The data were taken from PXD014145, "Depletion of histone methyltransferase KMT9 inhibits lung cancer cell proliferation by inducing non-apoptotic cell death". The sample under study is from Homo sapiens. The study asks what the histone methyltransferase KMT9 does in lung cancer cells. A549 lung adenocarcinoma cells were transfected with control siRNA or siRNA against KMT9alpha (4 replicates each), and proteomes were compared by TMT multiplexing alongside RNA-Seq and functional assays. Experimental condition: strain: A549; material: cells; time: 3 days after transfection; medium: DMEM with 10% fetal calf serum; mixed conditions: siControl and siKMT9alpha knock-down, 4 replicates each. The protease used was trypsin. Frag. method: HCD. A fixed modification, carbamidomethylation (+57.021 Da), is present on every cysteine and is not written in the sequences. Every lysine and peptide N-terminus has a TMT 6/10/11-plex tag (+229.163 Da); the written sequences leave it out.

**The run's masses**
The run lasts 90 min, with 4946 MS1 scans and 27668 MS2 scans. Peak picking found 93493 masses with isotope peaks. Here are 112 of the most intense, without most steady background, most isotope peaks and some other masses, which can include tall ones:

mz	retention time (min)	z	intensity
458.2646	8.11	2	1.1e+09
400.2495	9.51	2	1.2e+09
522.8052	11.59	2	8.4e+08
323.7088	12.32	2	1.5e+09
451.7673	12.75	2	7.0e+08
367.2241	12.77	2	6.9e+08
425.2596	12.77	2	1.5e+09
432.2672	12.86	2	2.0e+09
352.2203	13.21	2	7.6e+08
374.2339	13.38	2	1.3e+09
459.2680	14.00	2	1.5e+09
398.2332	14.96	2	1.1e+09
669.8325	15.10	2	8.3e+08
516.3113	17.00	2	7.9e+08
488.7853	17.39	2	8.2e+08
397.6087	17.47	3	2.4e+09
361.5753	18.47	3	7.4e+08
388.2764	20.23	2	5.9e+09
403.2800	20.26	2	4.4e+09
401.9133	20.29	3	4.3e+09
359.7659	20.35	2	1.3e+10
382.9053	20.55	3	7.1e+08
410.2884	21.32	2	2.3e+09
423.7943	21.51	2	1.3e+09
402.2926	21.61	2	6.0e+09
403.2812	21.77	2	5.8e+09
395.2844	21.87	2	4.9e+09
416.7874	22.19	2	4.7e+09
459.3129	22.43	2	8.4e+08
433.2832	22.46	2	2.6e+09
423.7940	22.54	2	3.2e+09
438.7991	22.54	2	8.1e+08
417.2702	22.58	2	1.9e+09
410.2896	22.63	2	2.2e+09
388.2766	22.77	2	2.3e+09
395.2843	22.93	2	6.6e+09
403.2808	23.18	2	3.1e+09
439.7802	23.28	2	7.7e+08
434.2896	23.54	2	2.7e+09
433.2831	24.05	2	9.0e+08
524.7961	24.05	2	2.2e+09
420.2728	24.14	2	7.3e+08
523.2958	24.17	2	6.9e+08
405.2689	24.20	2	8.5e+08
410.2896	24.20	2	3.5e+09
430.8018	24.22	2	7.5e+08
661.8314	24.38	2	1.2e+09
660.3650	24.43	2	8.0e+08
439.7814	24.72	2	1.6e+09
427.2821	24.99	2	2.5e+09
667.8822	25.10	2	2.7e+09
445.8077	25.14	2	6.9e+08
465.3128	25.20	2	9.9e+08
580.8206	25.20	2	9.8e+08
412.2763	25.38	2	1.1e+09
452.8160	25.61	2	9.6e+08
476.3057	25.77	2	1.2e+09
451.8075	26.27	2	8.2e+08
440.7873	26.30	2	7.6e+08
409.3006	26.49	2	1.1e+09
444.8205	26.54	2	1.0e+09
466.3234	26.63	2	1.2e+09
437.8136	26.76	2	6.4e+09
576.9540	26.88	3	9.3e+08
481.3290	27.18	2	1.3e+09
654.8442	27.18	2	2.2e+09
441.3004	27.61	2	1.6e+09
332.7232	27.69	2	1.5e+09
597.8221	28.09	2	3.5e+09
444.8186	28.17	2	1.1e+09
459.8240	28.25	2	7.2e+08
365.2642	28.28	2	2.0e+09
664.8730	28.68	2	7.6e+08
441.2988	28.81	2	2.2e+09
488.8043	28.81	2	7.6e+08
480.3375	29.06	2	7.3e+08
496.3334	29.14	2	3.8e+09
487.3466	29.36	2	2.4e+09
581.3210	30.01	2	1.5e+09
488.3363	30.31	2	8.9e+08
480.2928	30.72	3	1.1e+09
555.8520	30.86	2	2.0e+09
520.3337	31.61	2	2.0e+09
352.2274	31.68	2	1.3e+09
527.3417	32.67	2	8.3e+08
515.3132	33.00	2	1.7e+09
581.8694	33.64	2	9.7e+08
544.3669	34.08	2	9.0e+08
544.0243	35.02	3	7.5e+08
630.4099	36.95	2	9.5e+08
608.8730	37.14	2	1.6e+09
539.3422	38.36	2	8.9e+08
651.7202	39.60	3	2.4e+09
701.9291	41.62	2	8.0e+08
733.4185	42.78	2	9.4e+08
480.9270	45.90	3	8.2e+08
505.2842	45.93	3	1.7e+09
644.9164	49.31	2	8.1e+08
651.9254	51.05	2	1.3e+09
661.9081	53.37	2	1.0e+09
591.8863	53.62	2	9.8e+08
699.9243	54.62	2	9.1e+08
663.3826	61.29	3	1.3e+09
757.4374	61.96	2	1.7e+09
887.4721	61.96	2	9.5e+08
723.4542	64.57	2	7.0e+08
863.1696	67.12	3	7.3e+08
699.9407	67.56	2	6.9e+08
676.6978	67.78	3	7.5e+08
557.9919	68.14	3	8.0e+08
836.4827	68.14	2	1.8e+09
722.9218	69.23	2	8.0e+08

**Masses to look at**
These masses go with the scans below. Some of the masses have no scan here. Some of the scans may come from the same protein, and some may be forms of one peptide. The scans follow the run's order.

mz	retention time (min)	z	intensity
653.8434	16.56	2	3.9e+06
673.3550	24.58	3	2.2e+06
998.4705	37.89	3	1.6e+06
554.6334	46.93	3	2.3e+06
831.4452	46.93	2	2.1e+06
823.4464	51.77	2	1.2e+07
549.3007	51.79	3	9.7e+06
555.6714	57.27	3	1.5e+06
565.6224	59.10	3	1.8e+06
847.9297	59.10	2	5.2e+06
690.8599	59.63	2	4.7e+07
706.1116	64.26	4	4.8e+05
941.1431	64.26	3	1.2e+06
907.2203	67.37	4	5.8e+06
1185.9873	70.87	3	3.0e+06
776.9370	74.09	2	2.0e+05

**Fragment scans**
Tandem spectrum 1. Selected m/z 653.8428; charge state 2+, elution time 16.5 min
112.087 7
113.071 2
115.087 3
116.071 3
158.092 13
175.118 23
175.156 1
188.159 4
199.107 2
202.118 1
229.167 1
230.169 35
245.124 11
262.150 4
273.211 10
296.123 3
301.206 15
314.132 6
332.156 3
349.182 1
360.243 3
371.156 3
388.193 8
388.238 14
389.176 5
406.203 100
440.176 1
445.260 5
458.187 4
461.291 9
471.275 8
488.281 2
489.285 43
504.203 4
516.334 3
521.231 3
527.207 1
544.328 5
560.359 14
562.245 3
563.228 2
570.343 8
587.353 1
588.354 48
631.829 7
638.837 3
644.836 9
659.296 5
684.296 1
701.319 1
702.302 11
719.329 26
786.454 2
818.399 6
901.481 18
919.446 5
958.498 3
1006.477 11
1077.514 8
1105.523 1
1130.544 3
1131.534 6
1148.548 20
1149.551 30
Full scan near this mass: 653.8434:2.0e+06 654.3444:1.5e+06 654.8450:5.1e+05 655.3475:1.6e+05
Annotation: 175.118 y1 +R, 262.150 y2 +S, 349.182 y3 +S, 406.203 y4 +G, 521.231 y5 +D, 719.329 y7 +PT, 818.399 y8 +V, 919.446 y9 +T, 1006.477 y10 +S, 301.206 b1 +A, 388.238 b2 +S, 489.285 b3 +T, 588.354 b4 +V, 786.454 b6 +PT, 901.481 b7 +D, 958.498 b8 +G, 158.092 y1-NH3, 245.124 y2-NH3, 332.156 y3-NH3, 388.193 y4-H2O, 389.176 y4-NH3, 504.203 y5-NH3, 701.319 y7-H2O, 702.302 y7-NH3, 471.275 b3-H2O, 570.343 b4-H2O, 273.211 a1, 360.243 a2, 461.291 a3, 560.359 a4, 644.836 p-H2O(2+), 199.107 int PT, 296.123 int PTD-H2O, 314.132 int PTD, 371.156 int PTDG, 458.187 int PTDGS, 112.087 immonium R-NH3, 230.169 tag ion
Interpretation: ASTVPTDGSSR
Chance of being right: 0.99

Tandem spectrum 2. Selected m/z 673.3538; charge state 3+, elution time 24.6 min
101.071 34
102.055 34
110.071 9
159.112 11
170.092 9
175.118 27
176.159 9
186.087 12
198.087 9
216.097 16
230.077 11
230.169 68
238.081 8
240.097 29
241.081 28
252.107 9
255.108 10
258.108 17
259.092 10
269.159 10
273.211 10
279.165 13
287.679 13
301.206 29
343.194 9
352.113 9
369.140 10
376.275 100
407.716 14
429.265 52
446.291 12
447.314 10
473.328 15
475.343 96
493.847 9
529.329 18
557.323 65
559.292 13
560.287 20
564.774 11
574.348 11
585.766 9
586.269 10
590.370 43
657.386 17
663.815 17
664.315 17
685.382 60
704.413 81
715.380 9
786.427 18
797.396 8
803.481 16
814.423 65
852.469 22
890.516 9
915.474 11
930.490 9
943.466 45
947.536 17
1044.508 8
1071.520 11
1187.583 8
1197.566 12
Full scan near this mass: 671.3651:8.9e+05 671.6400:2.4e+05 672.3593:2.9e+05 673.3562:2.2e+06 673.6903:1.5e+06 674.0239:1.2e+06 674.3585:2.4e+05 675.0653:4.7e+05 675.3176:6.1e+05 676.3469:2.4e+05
Annotation: 376.275 y1 +K, 475.343 y2 +V, 590.370 y3 +D, 704.413 y4 +N, 803.481 y5 +V, 890.516 y6 +S, 947.536 y7 +G, 301.206 b1 +A, 429.265 b2 +Q, 557.323 b3 +Q, 685.382 b4 +Q, 814.423 b5 +E, 943.466 b6 +E, 1071.520 b7 +Q, 797.396 b5-NH3, 1197.566 b9-H2O, 273.211 a1, 529.329 a3, 657.386 a4, 786.427 a5, 915.474 a6, 186.087 int QG, 230.077 int ND, 240.097 int QE-H2O, 241.081 int EE-H2O, 258.108 int QE, 259.092 int EE, 101.071 immonium Q, 102.055 immonium E, 230.169 tag ion
Interpretation: AQQQEEQGSVNDVK
Chance of being right: 0.99

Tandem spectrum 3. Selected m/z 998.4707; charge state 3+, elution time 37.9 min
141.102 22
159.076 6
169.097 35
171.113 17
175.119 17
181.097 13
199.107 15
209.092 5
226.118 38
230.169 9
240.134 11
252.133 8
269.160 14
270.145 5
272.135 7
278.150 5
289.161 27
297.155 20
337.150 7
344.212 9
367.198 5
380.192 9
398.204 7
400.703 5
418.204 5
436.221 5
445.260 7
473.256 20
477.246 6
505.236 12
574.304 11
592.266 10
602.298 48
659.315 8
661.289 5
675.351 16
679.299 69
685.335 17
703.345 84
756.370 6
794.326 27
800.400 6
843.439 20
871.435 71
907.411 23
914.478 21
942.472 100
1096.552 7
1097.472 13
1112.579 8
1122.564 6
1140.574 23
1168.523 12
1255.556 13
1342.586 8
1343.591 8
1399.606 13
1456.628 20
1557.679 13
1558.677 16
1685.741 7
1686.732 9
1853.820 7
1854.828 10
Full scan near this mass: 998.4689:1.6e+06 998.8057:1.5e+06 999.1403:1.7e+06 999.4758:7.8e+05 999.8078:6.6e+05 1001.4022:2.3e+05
Annotation: 175.119 y1 +R, 289.161 y2 +N, 418.204 y3 +E, 505.236 y4 +S, 592.266 y5 +S, 679.299 y6 +S, 794.326 y7 +D, 907.411 y8 +L, 1168.523 y10 +AW(+3.99), 1255.556 y11 +S, 1342.586 y12 +S, 1399.606 y13 +G, 1456.628 y14 +G, 1557.679 y15 +T, 1685.741 y17 +GA, 1853.820 y19 +PA, 344.212 b1 +N, 473.256 b2 +E, 602.298 b3 +E, 703.345 b4 +T, 800.400 b5 +P, 871.435 b6 +A, 942.472 b7 +A, 1140.574 b9 +PT, 272.135 y2-NH3, 661.289 y6-H2O, 685.335 b4-H2O, 1122.564 b9-H2O, 445.260 a2, 574.304 a3, 675.351 a4, 843.439 a6, 914.478 a7, 1112.579 a9, 141.102 int PA-CO, 159.076 int TG, 169.097 int PA, 171.113 int TP-CO, 181.097 int TP-H2O, 199.107 int TP, 226.118 int PAG, 240.134 int PAA, 252.133 int TPA-H2O, 270.145 int TPA, 297.155 int PAGA, 367.198 int APTP, 398.204 int PAGAT, 230.169 tag ion, 1343.591 y12 13C, 1558.677 y15 13C, 1686.732 y17 13C, 1854.828 y19 13C
Interpretation: NEETPAAPTPAGATGGSSAW(+3.99)LDSSSENR
Chance of being right: 0.90

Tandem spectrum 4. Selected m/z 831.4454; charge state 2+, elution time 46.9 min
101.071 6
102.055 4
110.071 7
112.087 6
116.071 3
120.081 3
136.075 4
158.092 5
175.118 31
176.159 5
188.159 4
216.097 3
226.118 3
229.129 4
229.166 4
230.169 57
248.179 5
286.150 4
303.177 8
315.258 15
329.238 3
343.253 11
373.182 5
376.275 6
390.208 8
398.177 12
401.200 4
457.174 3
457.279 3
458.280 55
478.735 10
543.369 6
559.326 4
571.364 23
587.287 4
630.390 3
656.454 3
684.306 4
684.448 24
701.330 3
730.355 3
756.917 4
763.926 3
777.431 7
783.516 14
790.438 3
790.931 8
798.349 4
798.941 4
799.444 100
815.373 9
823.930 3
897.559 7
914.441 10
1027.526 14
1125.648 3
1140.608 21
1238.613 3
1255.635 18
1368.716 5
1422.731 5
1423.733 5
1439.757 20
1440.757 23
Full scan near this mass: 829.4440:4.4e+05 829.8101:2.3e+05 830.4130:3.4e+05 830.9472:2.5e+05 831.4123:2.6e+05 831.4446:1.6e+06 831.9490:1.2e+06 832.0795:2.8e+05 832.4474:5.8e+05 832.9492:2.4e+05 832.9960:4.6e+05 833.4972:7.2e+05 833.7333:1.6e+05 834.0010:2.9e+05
Annotation: 175.118 y1 +R, 303.177 y2 +Q, 390.208 y3 +S, 343.253 b1 +I, 458.280 b2 +D, 571.364 b3 +I, 684.448 b4 +L, 783.516 b5 +V, 897.559 b6 +N, 1125.648 b9 +NGG, 158.092 y1-NH3, 286.150 y2-NH3, 373.182 y3-NH3, 587.287 y6-CH4SO, 701.330 y7-CH4SO, 815.373 y8-CH4SO, 914.441 y9-CH4SO, 1027.526 y10-CH4SO, 1140.608 y11-CH4SO, 1255.635 y12-CH4SO, 315.258 a1, 543.369 a3, 656.454 a4, 799.444 p-CH4SO(2+), 101.071 immonium Q, 112.087 immonium R-NH3, 230.169 tag ion
Interpretation: IDILVNNGGM(+15.99)SQR
Chance of being right: 0.99

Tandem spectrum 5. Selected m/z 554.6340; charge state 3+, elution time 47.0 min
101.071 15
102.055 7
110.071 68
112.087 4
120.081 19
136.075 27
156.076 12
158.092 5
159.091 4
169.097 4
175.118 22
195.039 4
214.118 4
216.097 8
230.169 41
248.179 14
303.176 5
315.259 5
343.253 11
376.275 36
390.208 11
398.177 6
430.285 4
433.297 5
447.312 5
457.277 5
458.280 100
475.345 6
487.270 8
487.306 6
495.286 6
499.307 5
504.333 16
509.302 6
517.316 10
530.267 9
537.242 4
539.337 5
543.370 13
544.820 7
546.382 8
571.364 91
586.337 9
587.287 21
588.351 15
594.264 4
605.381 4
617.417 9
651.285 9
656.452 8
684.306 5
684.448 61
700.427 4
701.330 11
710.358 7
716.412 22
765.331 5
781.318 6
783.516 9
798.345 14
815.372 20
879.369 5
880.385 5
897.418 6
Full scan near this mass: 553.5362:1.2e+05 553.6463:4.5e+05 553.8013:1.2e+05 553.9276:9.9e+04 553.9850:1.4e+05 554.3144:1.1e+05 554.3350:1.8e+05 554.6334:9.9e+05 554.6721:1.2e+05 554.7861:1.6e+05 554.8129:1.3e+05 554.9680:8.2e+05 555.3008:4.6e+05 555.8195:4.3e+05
The same neutral mass as scan 4, at another charge and at about the same time. The peaks in common include scan 4's b1, b2, b3, b4, b5, y1, y2 and y3.
Annotation: 175.118 y1 +R, 303.176 y2 +Q, 390.208 y3 +S, 537.242 y4 +M(+15.99), 594.264 y5 +G, 651.285 y6 +G, 765.331 y7 +N, 879.369 y8 +N, 343.253 b1 +I, 458.280 b2 +D, 571.364 b3 +I, 684.448 b4 +L, 783.516 b5 +V, 158.092 y1-NH3, 530.267 y5-CH4SO, 587.287 y6-CH4SO, 701.330 y7-CH4SO, 815.372 y8-CH4SO, 315.259 a1, 430.285 a2, 543.370 a3, 656.452 a4, 214.118 int VN, 216.097 int SQ, 101.071 immonium Q, 112.087 immonium R-NH3, 230.169 tag ion
Interpretation: IDILVNNGGM(+15.99)SQR
Chance of being right: 0.99

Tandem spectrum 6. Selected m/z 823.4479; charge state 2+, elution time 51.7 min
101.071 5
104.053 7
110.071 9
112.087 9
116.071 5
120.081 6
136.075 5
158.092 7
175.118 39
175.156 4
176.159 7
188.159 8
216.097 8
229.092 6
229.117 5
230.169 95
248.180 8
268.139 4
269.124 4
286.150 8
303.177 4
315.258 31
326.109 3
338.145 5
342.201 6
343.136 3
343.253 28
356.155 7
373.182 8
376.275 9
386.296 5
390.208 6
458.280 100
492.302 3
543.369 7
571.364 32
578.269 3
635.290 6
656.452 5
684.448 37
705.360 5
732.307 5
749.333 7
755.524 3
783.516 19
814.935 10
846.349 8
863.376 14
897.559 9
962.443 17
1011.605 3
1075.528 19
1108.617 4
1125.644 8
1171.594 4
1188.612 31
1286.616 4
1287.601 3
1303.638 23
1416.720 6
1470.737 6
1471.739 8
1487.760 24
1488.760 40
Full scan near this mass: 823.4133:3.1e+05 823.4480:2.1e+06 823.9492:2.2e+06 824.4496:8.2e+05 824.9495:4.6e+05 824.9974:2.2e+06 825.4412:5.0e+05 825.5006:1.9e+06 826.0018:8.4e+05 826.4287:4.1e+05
Against scan 4, the neutral mass is about 15.99 Da lighter. Shared peaks include that scan's b3, b4, b5, b6, b9, y1, y2 and y3.
Annotation: 175.118 y1 +R, 303.177 y2 +Q, 390.208 y3 +S, 578.269 y5 +GM, 635.290 y6 +G, 749.333 y7 +N, 863.376 y8 +N, 962.443 y9 +V, 1075.528 y10 +L, 1188.612 y11 +I, 1303.638 y12 +D, 343.253 b1 +I, 458.280 b2 +D, 571.364 b3 +I, 684.448 b4 +L, 783.516 b5 +V, 897.559 b6 +N, 1011.605 b7 +N, 1125.644 b9 +GG, 158.092 y1-NH3, 286.150 y2-NH3, 373.182 y3-NH3, 732.307 y7-NH3, 846.349 y8-NH3, 1171.594 y11-NH3, 1286.616 y12-NH3, 1108.617 b9-NH3, 315.258 a1, 543.369 a3, 656.452 a4, 755.524 a5, 814.935 p-NH3(2+), 216.097 int SQ, 229.092 int NN, 229.117 int DI, 342.201 int DIL, 343.136 int NNGG, 101.071 immonium Q, 104.053 immonium M, 112.087 immonium R-NH3, 230.169 tag ion
Interpretation: IDILVNNGGMSQR
Chance of being right: 0.99

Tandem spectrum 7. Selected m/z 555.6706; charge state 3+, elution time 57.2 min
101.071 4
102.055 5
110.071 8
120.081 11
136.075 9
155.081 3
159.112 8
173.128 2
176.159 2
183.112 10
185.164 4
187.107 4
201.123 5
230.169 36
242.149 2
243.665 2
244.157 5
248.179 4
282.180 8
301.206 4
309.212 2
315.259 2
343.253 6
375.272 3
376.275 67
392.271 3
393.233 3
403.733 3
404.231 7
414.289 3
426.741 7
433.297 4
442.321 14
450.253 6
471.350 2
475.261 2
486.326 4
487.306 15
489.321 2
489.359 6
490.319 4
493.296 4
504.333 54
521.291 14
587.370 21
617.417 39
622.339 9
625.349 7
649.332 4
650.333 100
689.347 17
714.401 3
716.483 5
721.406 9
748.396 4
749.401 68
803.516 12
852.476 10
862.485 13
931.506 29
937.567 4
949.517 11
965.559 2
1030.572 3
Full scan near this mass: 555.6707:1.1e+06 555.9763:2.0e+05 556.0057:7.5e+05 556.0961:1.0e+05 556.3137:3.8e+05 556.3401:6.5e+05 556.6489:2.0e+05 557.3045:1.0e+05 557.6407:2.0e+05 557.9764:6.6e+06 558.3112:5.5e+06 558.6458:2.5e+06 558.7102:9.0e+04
Annotation: 376.275 y1 +K, 504.333 y2 +Q, 617.417 y3 +L, 309.212 y3(2+), 716.483 y4 +V, 803.516 y5 +S, 393.233 b1 +Y, 450.253 b2 +G, 521.291 b3 +A, 650.333 b4 +E, 749.401 b5 +V, 862.485 b6 +I, 949.517 b7 +S, 486.326 y2-H2O, 487.306 y2-NH3, 244.157 y2-NH3(2+), 931.506 b7-H2O, 1030.572 b8-H2O, 493.296 a3, 622.339 a4, 721.406 a5, 159.112 int SV-CO, 173.128 int IS-CO, 183.112 int IS-H2O, 187.107 int SV, 201.123 int IS, 242.149 int LQ, 101.071 immonium Q, 102.055 immonium E, 136.075 immonium Y, 230.169 tag ion
Interpretation: YGAEVISVLQK
Chance of being right: 0.99

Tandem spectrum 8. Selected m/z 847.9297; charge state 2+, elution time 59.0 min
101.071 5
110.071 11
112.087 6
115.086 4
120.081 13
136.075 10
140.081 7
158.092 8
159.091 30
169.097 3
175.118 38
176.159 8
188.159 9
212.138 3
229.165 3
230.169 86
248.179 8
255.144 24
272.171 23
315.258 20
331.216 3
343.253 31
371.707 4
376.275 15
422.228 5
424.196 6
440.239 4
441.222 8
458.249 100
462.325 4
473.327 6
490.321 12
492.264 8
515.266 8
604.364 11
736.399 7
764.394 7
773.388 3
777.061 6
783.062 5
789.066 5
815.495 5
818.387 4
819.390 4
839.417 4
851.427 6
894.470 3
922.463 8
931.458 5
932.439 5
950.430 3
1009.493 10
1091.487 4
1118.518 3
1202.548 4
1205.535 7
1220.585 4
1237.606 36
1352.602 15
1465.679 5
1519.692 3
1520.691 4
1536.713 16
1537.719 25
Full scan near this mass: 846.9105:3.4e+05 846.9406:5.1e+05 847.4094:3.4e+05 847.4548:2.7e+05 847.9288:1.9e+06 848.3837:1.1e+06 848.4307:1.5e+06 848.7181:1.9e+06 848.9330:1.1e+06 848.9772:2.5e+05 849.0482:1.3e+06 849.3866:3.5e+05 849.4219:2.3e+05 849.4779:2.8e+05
Annotation: 175.118 y1 +R, 272.171 y2 +P, 458.249 y3 +W, 773.388 y6 +SLD, 931.458 y8 +SA, 1091.487 y9 +C, 1205.535 y10 +N, 1352.602 y11 +F, 343.253 b1 +L, 490.321 b2 +F, 604.364 b3 +N, 764.394 b4 +C, 851.427 b5 +S, 922.463 b6 +A, 1009.493 b7 +S, 1237.606 b9 +LD, 158.092 y1-NH3, 255.144 y2-NH3, 440.239 y3-H2O, 441.222 y3-NH3, 1220.585 b9-NH3, 315.258 a1, 462.325 a2, 736.399 a4, 894.470 a6, 839.417 p-NH3(2+), 112.087 immonium R-NH3, 120.081 immonium F, 159.091 immonium W, 230.169 tag ion
Interpretation: LFNCSASLDWPR
Chance of being right: 0.99

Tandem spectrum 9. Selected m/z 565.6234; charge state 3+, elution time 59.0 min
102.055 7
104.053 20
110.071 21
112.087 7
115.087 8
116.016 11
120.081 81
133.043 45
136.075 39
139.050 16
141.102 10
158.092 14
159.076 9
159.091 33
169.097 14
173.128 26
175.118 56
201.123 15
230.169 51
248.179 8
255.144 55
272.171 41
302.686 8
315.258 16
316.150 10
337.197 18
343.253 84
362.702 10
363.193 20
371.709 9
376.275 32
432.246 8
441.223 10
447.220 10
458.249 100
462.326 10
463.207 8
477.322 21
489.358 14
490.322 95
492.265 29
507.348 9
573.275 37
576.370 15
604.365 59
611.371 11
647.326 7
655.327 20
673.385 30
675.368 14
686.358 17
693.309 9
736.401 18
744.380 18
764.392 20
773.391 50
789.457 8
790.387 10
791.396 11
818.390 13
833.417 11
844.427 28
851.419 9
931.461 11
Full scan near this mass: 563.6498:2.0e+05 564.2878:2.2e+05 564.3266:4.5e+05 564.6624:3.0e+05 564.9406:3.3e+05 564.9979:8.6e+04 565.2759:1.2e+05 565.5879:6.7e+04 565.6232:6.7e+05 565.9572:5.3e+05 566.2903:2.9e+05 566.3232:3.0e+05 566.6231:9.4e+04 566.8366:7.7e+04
Same neutral mass as scan 8, at another charge and at about the same time. Recurring here: that scan's b3, b4, b5, y1, y2, y3, y6 and y8.
Annotation: 175.118 y1 +R, 272.171 y2 +P, 458.249 y3 +W, 573.275 y4 +D, 686.358 y5 +L, 773.391 y6 +S, 844.427 y7 +A, 931.461 y8 +S, 343.253 b1 +L, 490.322 b2 +F, 604.365 b3 +N, 764.392 b4 +C, 851.419 b5 +S, 158.092 y1-NH3, 255.144 y2-NH3, 441.223 y3-NH3, 833.417 b5-H2O, 315.258 a1, 462.326 a2, 576.370 a3, 736.401 a4, 159.076 int SA, 173.128 int SL-CO, 201.123 int SL, 316.150 int SLD, 112.087 immonium R-NH3, 120.081 immonium F, 133.043 immonium C(cam), 159.091 immonium W, 230.169 tag ion
Interpretation: LFNCSASLDWPR
Chance of being right: 0.99

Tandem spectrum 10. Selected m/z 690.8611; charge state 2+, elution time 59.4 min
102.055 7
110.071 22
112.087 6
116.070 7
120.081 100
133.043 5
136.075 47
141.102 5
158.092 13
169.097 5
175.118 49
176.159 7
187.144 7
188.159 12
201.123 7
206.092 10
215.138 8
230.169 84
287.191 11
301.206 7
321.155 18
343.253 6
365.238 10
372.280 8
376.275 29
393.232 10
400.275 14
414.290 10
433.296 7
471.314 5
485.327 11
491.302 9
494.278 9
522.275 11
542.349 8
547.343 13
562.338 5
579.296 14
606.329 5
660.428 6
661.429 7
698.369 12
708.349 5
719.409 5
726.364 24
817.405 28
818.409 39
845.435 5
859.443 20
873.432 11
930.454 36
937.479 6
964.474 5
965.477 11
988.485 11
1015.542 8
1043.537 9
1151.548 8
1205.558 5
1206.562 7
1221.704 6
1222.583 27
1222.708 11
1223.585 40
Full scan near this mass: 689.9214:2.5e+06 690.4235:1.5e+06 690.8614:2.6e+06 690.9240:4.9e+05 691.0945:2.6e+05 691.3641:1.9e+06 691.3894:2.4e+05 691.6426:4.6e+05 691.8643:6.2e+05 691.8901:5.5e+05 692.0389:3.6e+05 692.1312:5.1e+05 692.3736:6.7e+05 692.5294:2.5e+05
Annotation: 175.118 y1 +R, 859.443 y7, 988.485 y8 +E, 393.232 b1 +Y, 522.275 b2 +E, 579.296 b3 +G, 726.364 b4 +F, 873.432 b5 +F, 930.454 b6 +G, 1043.537 b7 +L, 158.092 y1-NH3, 321.155 y2-NH3, 708.349 b4-H2O, 365.238 a1, 494.278 a2, 698.369 a4, 845.435 a5, 1015.542 a7, 102.055 immonium E, 112.087 immonium R-NH3, 120.081 immonium F, 136.075 immonium Y, 230.169 tag ion
Interpretation: YEGFFGLYR
Chance of being right: 0.99

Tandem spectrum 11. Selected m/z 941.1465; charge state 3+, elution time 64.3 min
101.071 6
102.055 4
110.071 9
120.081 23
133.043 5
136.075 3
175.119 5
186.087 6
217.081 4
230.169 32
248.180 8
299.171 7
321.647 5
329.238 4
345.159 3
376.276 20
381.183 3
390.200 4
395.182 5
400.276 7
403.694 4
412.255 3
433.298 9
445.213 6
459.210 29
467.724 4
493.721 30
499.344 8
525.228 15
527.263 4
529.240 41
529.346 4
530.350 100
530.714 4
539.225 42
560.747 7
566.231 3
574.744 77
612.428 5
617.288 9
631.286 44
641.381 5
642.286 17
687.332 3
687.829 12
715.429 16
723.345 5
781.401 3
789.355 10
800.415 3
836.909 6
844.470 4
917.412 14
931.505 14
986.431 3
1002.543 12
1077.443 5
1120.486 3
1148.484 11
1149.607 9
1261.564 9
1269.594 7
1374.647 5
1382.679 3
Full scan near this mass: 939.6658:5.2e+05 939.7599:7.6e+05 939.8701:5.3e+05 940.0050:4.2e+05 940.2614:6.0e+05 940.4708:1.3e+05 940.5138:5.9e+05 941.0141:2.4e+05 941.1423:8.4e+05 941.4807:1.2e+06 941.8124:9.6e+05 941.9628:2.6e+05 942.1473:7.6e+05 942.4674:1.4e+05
Annotation: 376.276 y1 +K, 433.298 y2 +G, 530.350 y3 +P, 715.429 y5 +GQ, 844.470 y6 +E, 931.505 y7 +S, 1002.543 y8 +A, 1149.607 y9 +F, 390.200 b1 +C, 527.263 b2 +H, 642.286 b3 +D, 321.647 b3(2+), 789.355 b4 +F, 395.182 b4(2+), 917.412 b5 +Q, 459.210 b5(2+), 1077.443 b6 +C, 539.225 b6(2+), 1148.484 b7 +A, 574.744 b7(2+), 1261.564 b8 +L, 631.286 b8(2+), 1374.647 b9 +L, 687.829 b9(2+), 723.345 b10(2+) +A, 836.909 b12(2+) +NL, 641.381 y4-NH3, 530.714 b6-NH3(2+), 566.231 b7-NH3(2+), 1120.486 a7, 186.087 int AN, 217.081 int SE, 299.171 int LAN, 345.159 int CAL, 412.255 int LLAN, 101.071 immonium Q, 102.055 immonium E, 110.071 immonium H, 120.081 immonium F, 133.043 immonium C(cam), 230.169 tag ion
Interpretation: CHDFQCALLANLFASEGQPGK
Chance of being right: 0.99

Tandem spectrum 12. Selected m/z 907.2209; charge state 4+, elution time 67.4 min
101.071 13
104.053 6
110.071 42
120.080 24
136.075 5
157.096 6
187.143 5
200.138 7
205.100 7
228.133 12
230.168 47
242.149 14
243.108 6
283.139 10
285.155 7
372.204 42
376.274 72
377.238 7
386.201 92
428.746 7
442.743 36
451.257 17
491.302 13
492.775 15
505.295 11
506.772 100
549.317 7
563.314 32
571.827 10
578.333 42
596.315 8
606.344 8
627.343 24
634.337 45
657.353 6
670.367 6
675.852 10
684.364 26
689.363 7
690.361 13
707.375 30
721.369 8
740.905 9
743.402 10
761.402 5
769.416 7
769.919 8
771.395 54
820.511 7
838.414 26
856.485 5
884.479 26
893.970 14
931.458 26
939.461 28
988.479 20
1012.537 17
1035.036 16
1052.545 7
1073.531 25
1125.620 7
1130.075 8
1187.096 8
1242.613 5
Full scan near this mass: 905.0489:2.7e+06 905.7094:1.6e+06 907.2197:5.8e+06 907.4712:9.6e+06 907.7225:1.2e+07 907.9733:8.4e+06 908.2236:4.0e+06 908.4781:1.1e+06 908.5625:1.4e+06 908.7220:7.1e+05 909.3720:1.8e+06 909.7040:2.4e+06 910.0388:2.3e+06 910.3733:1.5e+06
Annotation: none
Interpretation: unidentified

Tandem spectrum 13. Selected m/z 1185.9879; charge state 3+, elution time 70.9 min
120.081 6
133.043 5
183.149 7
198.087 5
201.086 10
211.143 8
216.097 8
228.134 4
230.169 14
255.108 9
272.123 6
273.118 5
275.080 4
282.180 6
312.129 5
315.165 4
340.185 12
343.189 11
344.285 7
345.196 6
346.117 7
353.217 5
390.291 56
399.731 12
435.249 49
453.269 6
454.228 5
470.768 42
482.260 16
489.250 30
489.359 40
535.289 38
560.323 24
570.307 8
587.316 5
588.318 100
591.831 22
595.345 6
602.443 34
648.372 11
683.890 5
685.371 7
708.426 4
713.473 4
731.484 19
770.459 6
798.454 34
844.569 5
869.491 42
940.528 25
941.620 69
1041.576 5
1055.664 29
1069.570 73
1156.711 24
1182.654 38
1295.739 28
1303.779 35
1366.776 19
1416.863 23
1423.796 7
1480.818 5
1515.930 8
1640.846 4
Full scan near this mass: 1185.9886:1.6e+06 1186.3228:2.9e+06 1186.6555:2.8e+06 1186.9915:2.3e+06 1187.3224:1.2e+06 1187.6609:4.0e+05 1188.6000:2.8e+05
Annotation: none
Interpretation: unknown

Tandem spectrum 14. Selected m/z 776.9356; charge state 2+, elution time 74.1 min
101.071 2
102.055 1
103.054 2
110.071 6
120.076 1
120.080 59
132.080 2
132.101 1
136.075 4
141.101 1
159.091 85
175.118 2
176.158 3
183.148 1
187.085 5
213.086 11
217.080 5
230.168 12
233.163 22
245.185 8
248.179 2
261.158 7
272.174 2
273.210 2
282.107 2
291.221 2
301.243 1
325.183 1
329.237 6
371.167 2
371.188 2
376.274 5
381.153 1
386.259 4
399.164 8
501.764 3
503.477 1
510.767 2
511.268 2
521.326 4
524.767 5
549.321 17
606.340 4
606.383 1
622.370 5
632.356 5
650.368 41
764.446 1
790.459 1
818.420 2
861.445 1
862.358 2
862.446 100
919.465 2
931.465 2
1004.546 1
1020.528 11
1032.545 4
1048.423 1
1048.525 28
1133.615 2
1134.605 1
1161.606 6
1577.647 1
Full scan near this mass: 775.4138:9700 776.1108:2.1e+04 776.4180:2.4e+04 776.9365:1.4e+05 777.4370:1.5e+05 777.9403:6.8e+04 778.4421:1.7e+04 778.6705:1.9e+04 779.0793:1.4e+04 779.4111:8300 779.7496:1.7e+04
Annotation: 132.101 y1 +L, 245.185 y2 +L, 1004.546 y8, 329.237 b1 +V, 386.259 b2 +G, 549.321 b3 +Y, 650.368 b4 +T, 862.446 b6 +PD, 1048.525 b7 +W, 1161.606 b8 +I, 632.356 b4-H2O, 301.243 a1, 521.326 a3, 622.370 a4, 1020.528 a7, 1133.615 a8, 213.086 int PD, 233.163 int IF-CO, 261.158 int IF, 399.164 int PDW, 120.080 immonium F, 136.075 immonium Y, 159.091 immonium W, 230.168 tag ion
Interpretation: VGYTPDWIFLL
Chance of being right: 0.99

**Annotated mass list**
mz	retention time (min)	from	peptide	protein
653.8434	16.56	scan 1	ASTVPTDGSSR	MAVS
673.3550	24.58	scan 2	AQQQEEQGSVNDVK	LAS1L
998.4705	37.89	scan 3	NEETPAAPTPAGATGGSSAW(+3.99)LDSSSENR	MAVS
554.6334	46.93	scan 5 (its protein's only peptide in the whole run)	IDILVNNGGM(+15.99)SQR	DHRS7 (rests on one peptide)
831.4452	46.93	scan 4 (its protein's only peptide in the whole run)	IDILVNNGGM(+15.99)SQR	DHRS7 (rests on one peptide)
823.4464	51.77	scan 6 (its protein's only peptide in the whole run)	IDILVNNGGMSQR	DHRS7 (rests on one peptide)
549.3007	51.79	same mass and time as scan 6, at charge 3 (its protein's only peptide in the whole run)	IDILVNNGGMSQR	DHRS7 (rests on one peptide)
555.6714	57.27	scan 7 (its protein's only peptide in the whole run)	YGAEVISVLQK	BLM (rests on one peptide)
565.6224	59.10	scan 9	LFNCSASLDWPR	LAS1L
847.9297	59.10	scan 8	LFNCSASLDWPR	LAS1L
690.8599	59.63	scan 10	YEGFFGLYR	SLC25A13 (or a close relative)
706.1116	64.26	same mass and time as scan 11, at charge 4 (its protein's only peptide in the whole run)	CHDFQCALLANLFASEGQPGK	C11orf54 (rests on one peptide)
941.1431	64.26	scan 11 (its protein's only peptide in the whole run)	CHDFQCALLANLFASEGQPGK	C11orf54 (rests on one peptide)
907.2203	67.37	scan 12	unlabelled	-
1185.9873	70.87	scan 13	unlabelled	-
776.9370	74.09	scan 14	VGYTPDWIFLL	CLTC (or a close relative)

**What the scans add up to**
- Scans 1 and 3: 2 peptides of Mitochondrial antiviral-signaling protein (MAVS, Q7Z434). These scans cover residues 374-412 of its 540 residues.
- Scans 2, 8 and 9: 2 peptides of Ribosomal biogenesis protein LAS1L (LAS1L, Q9Y4W2). These scans cover residues 453-464 and 552-565 of its 734 residues.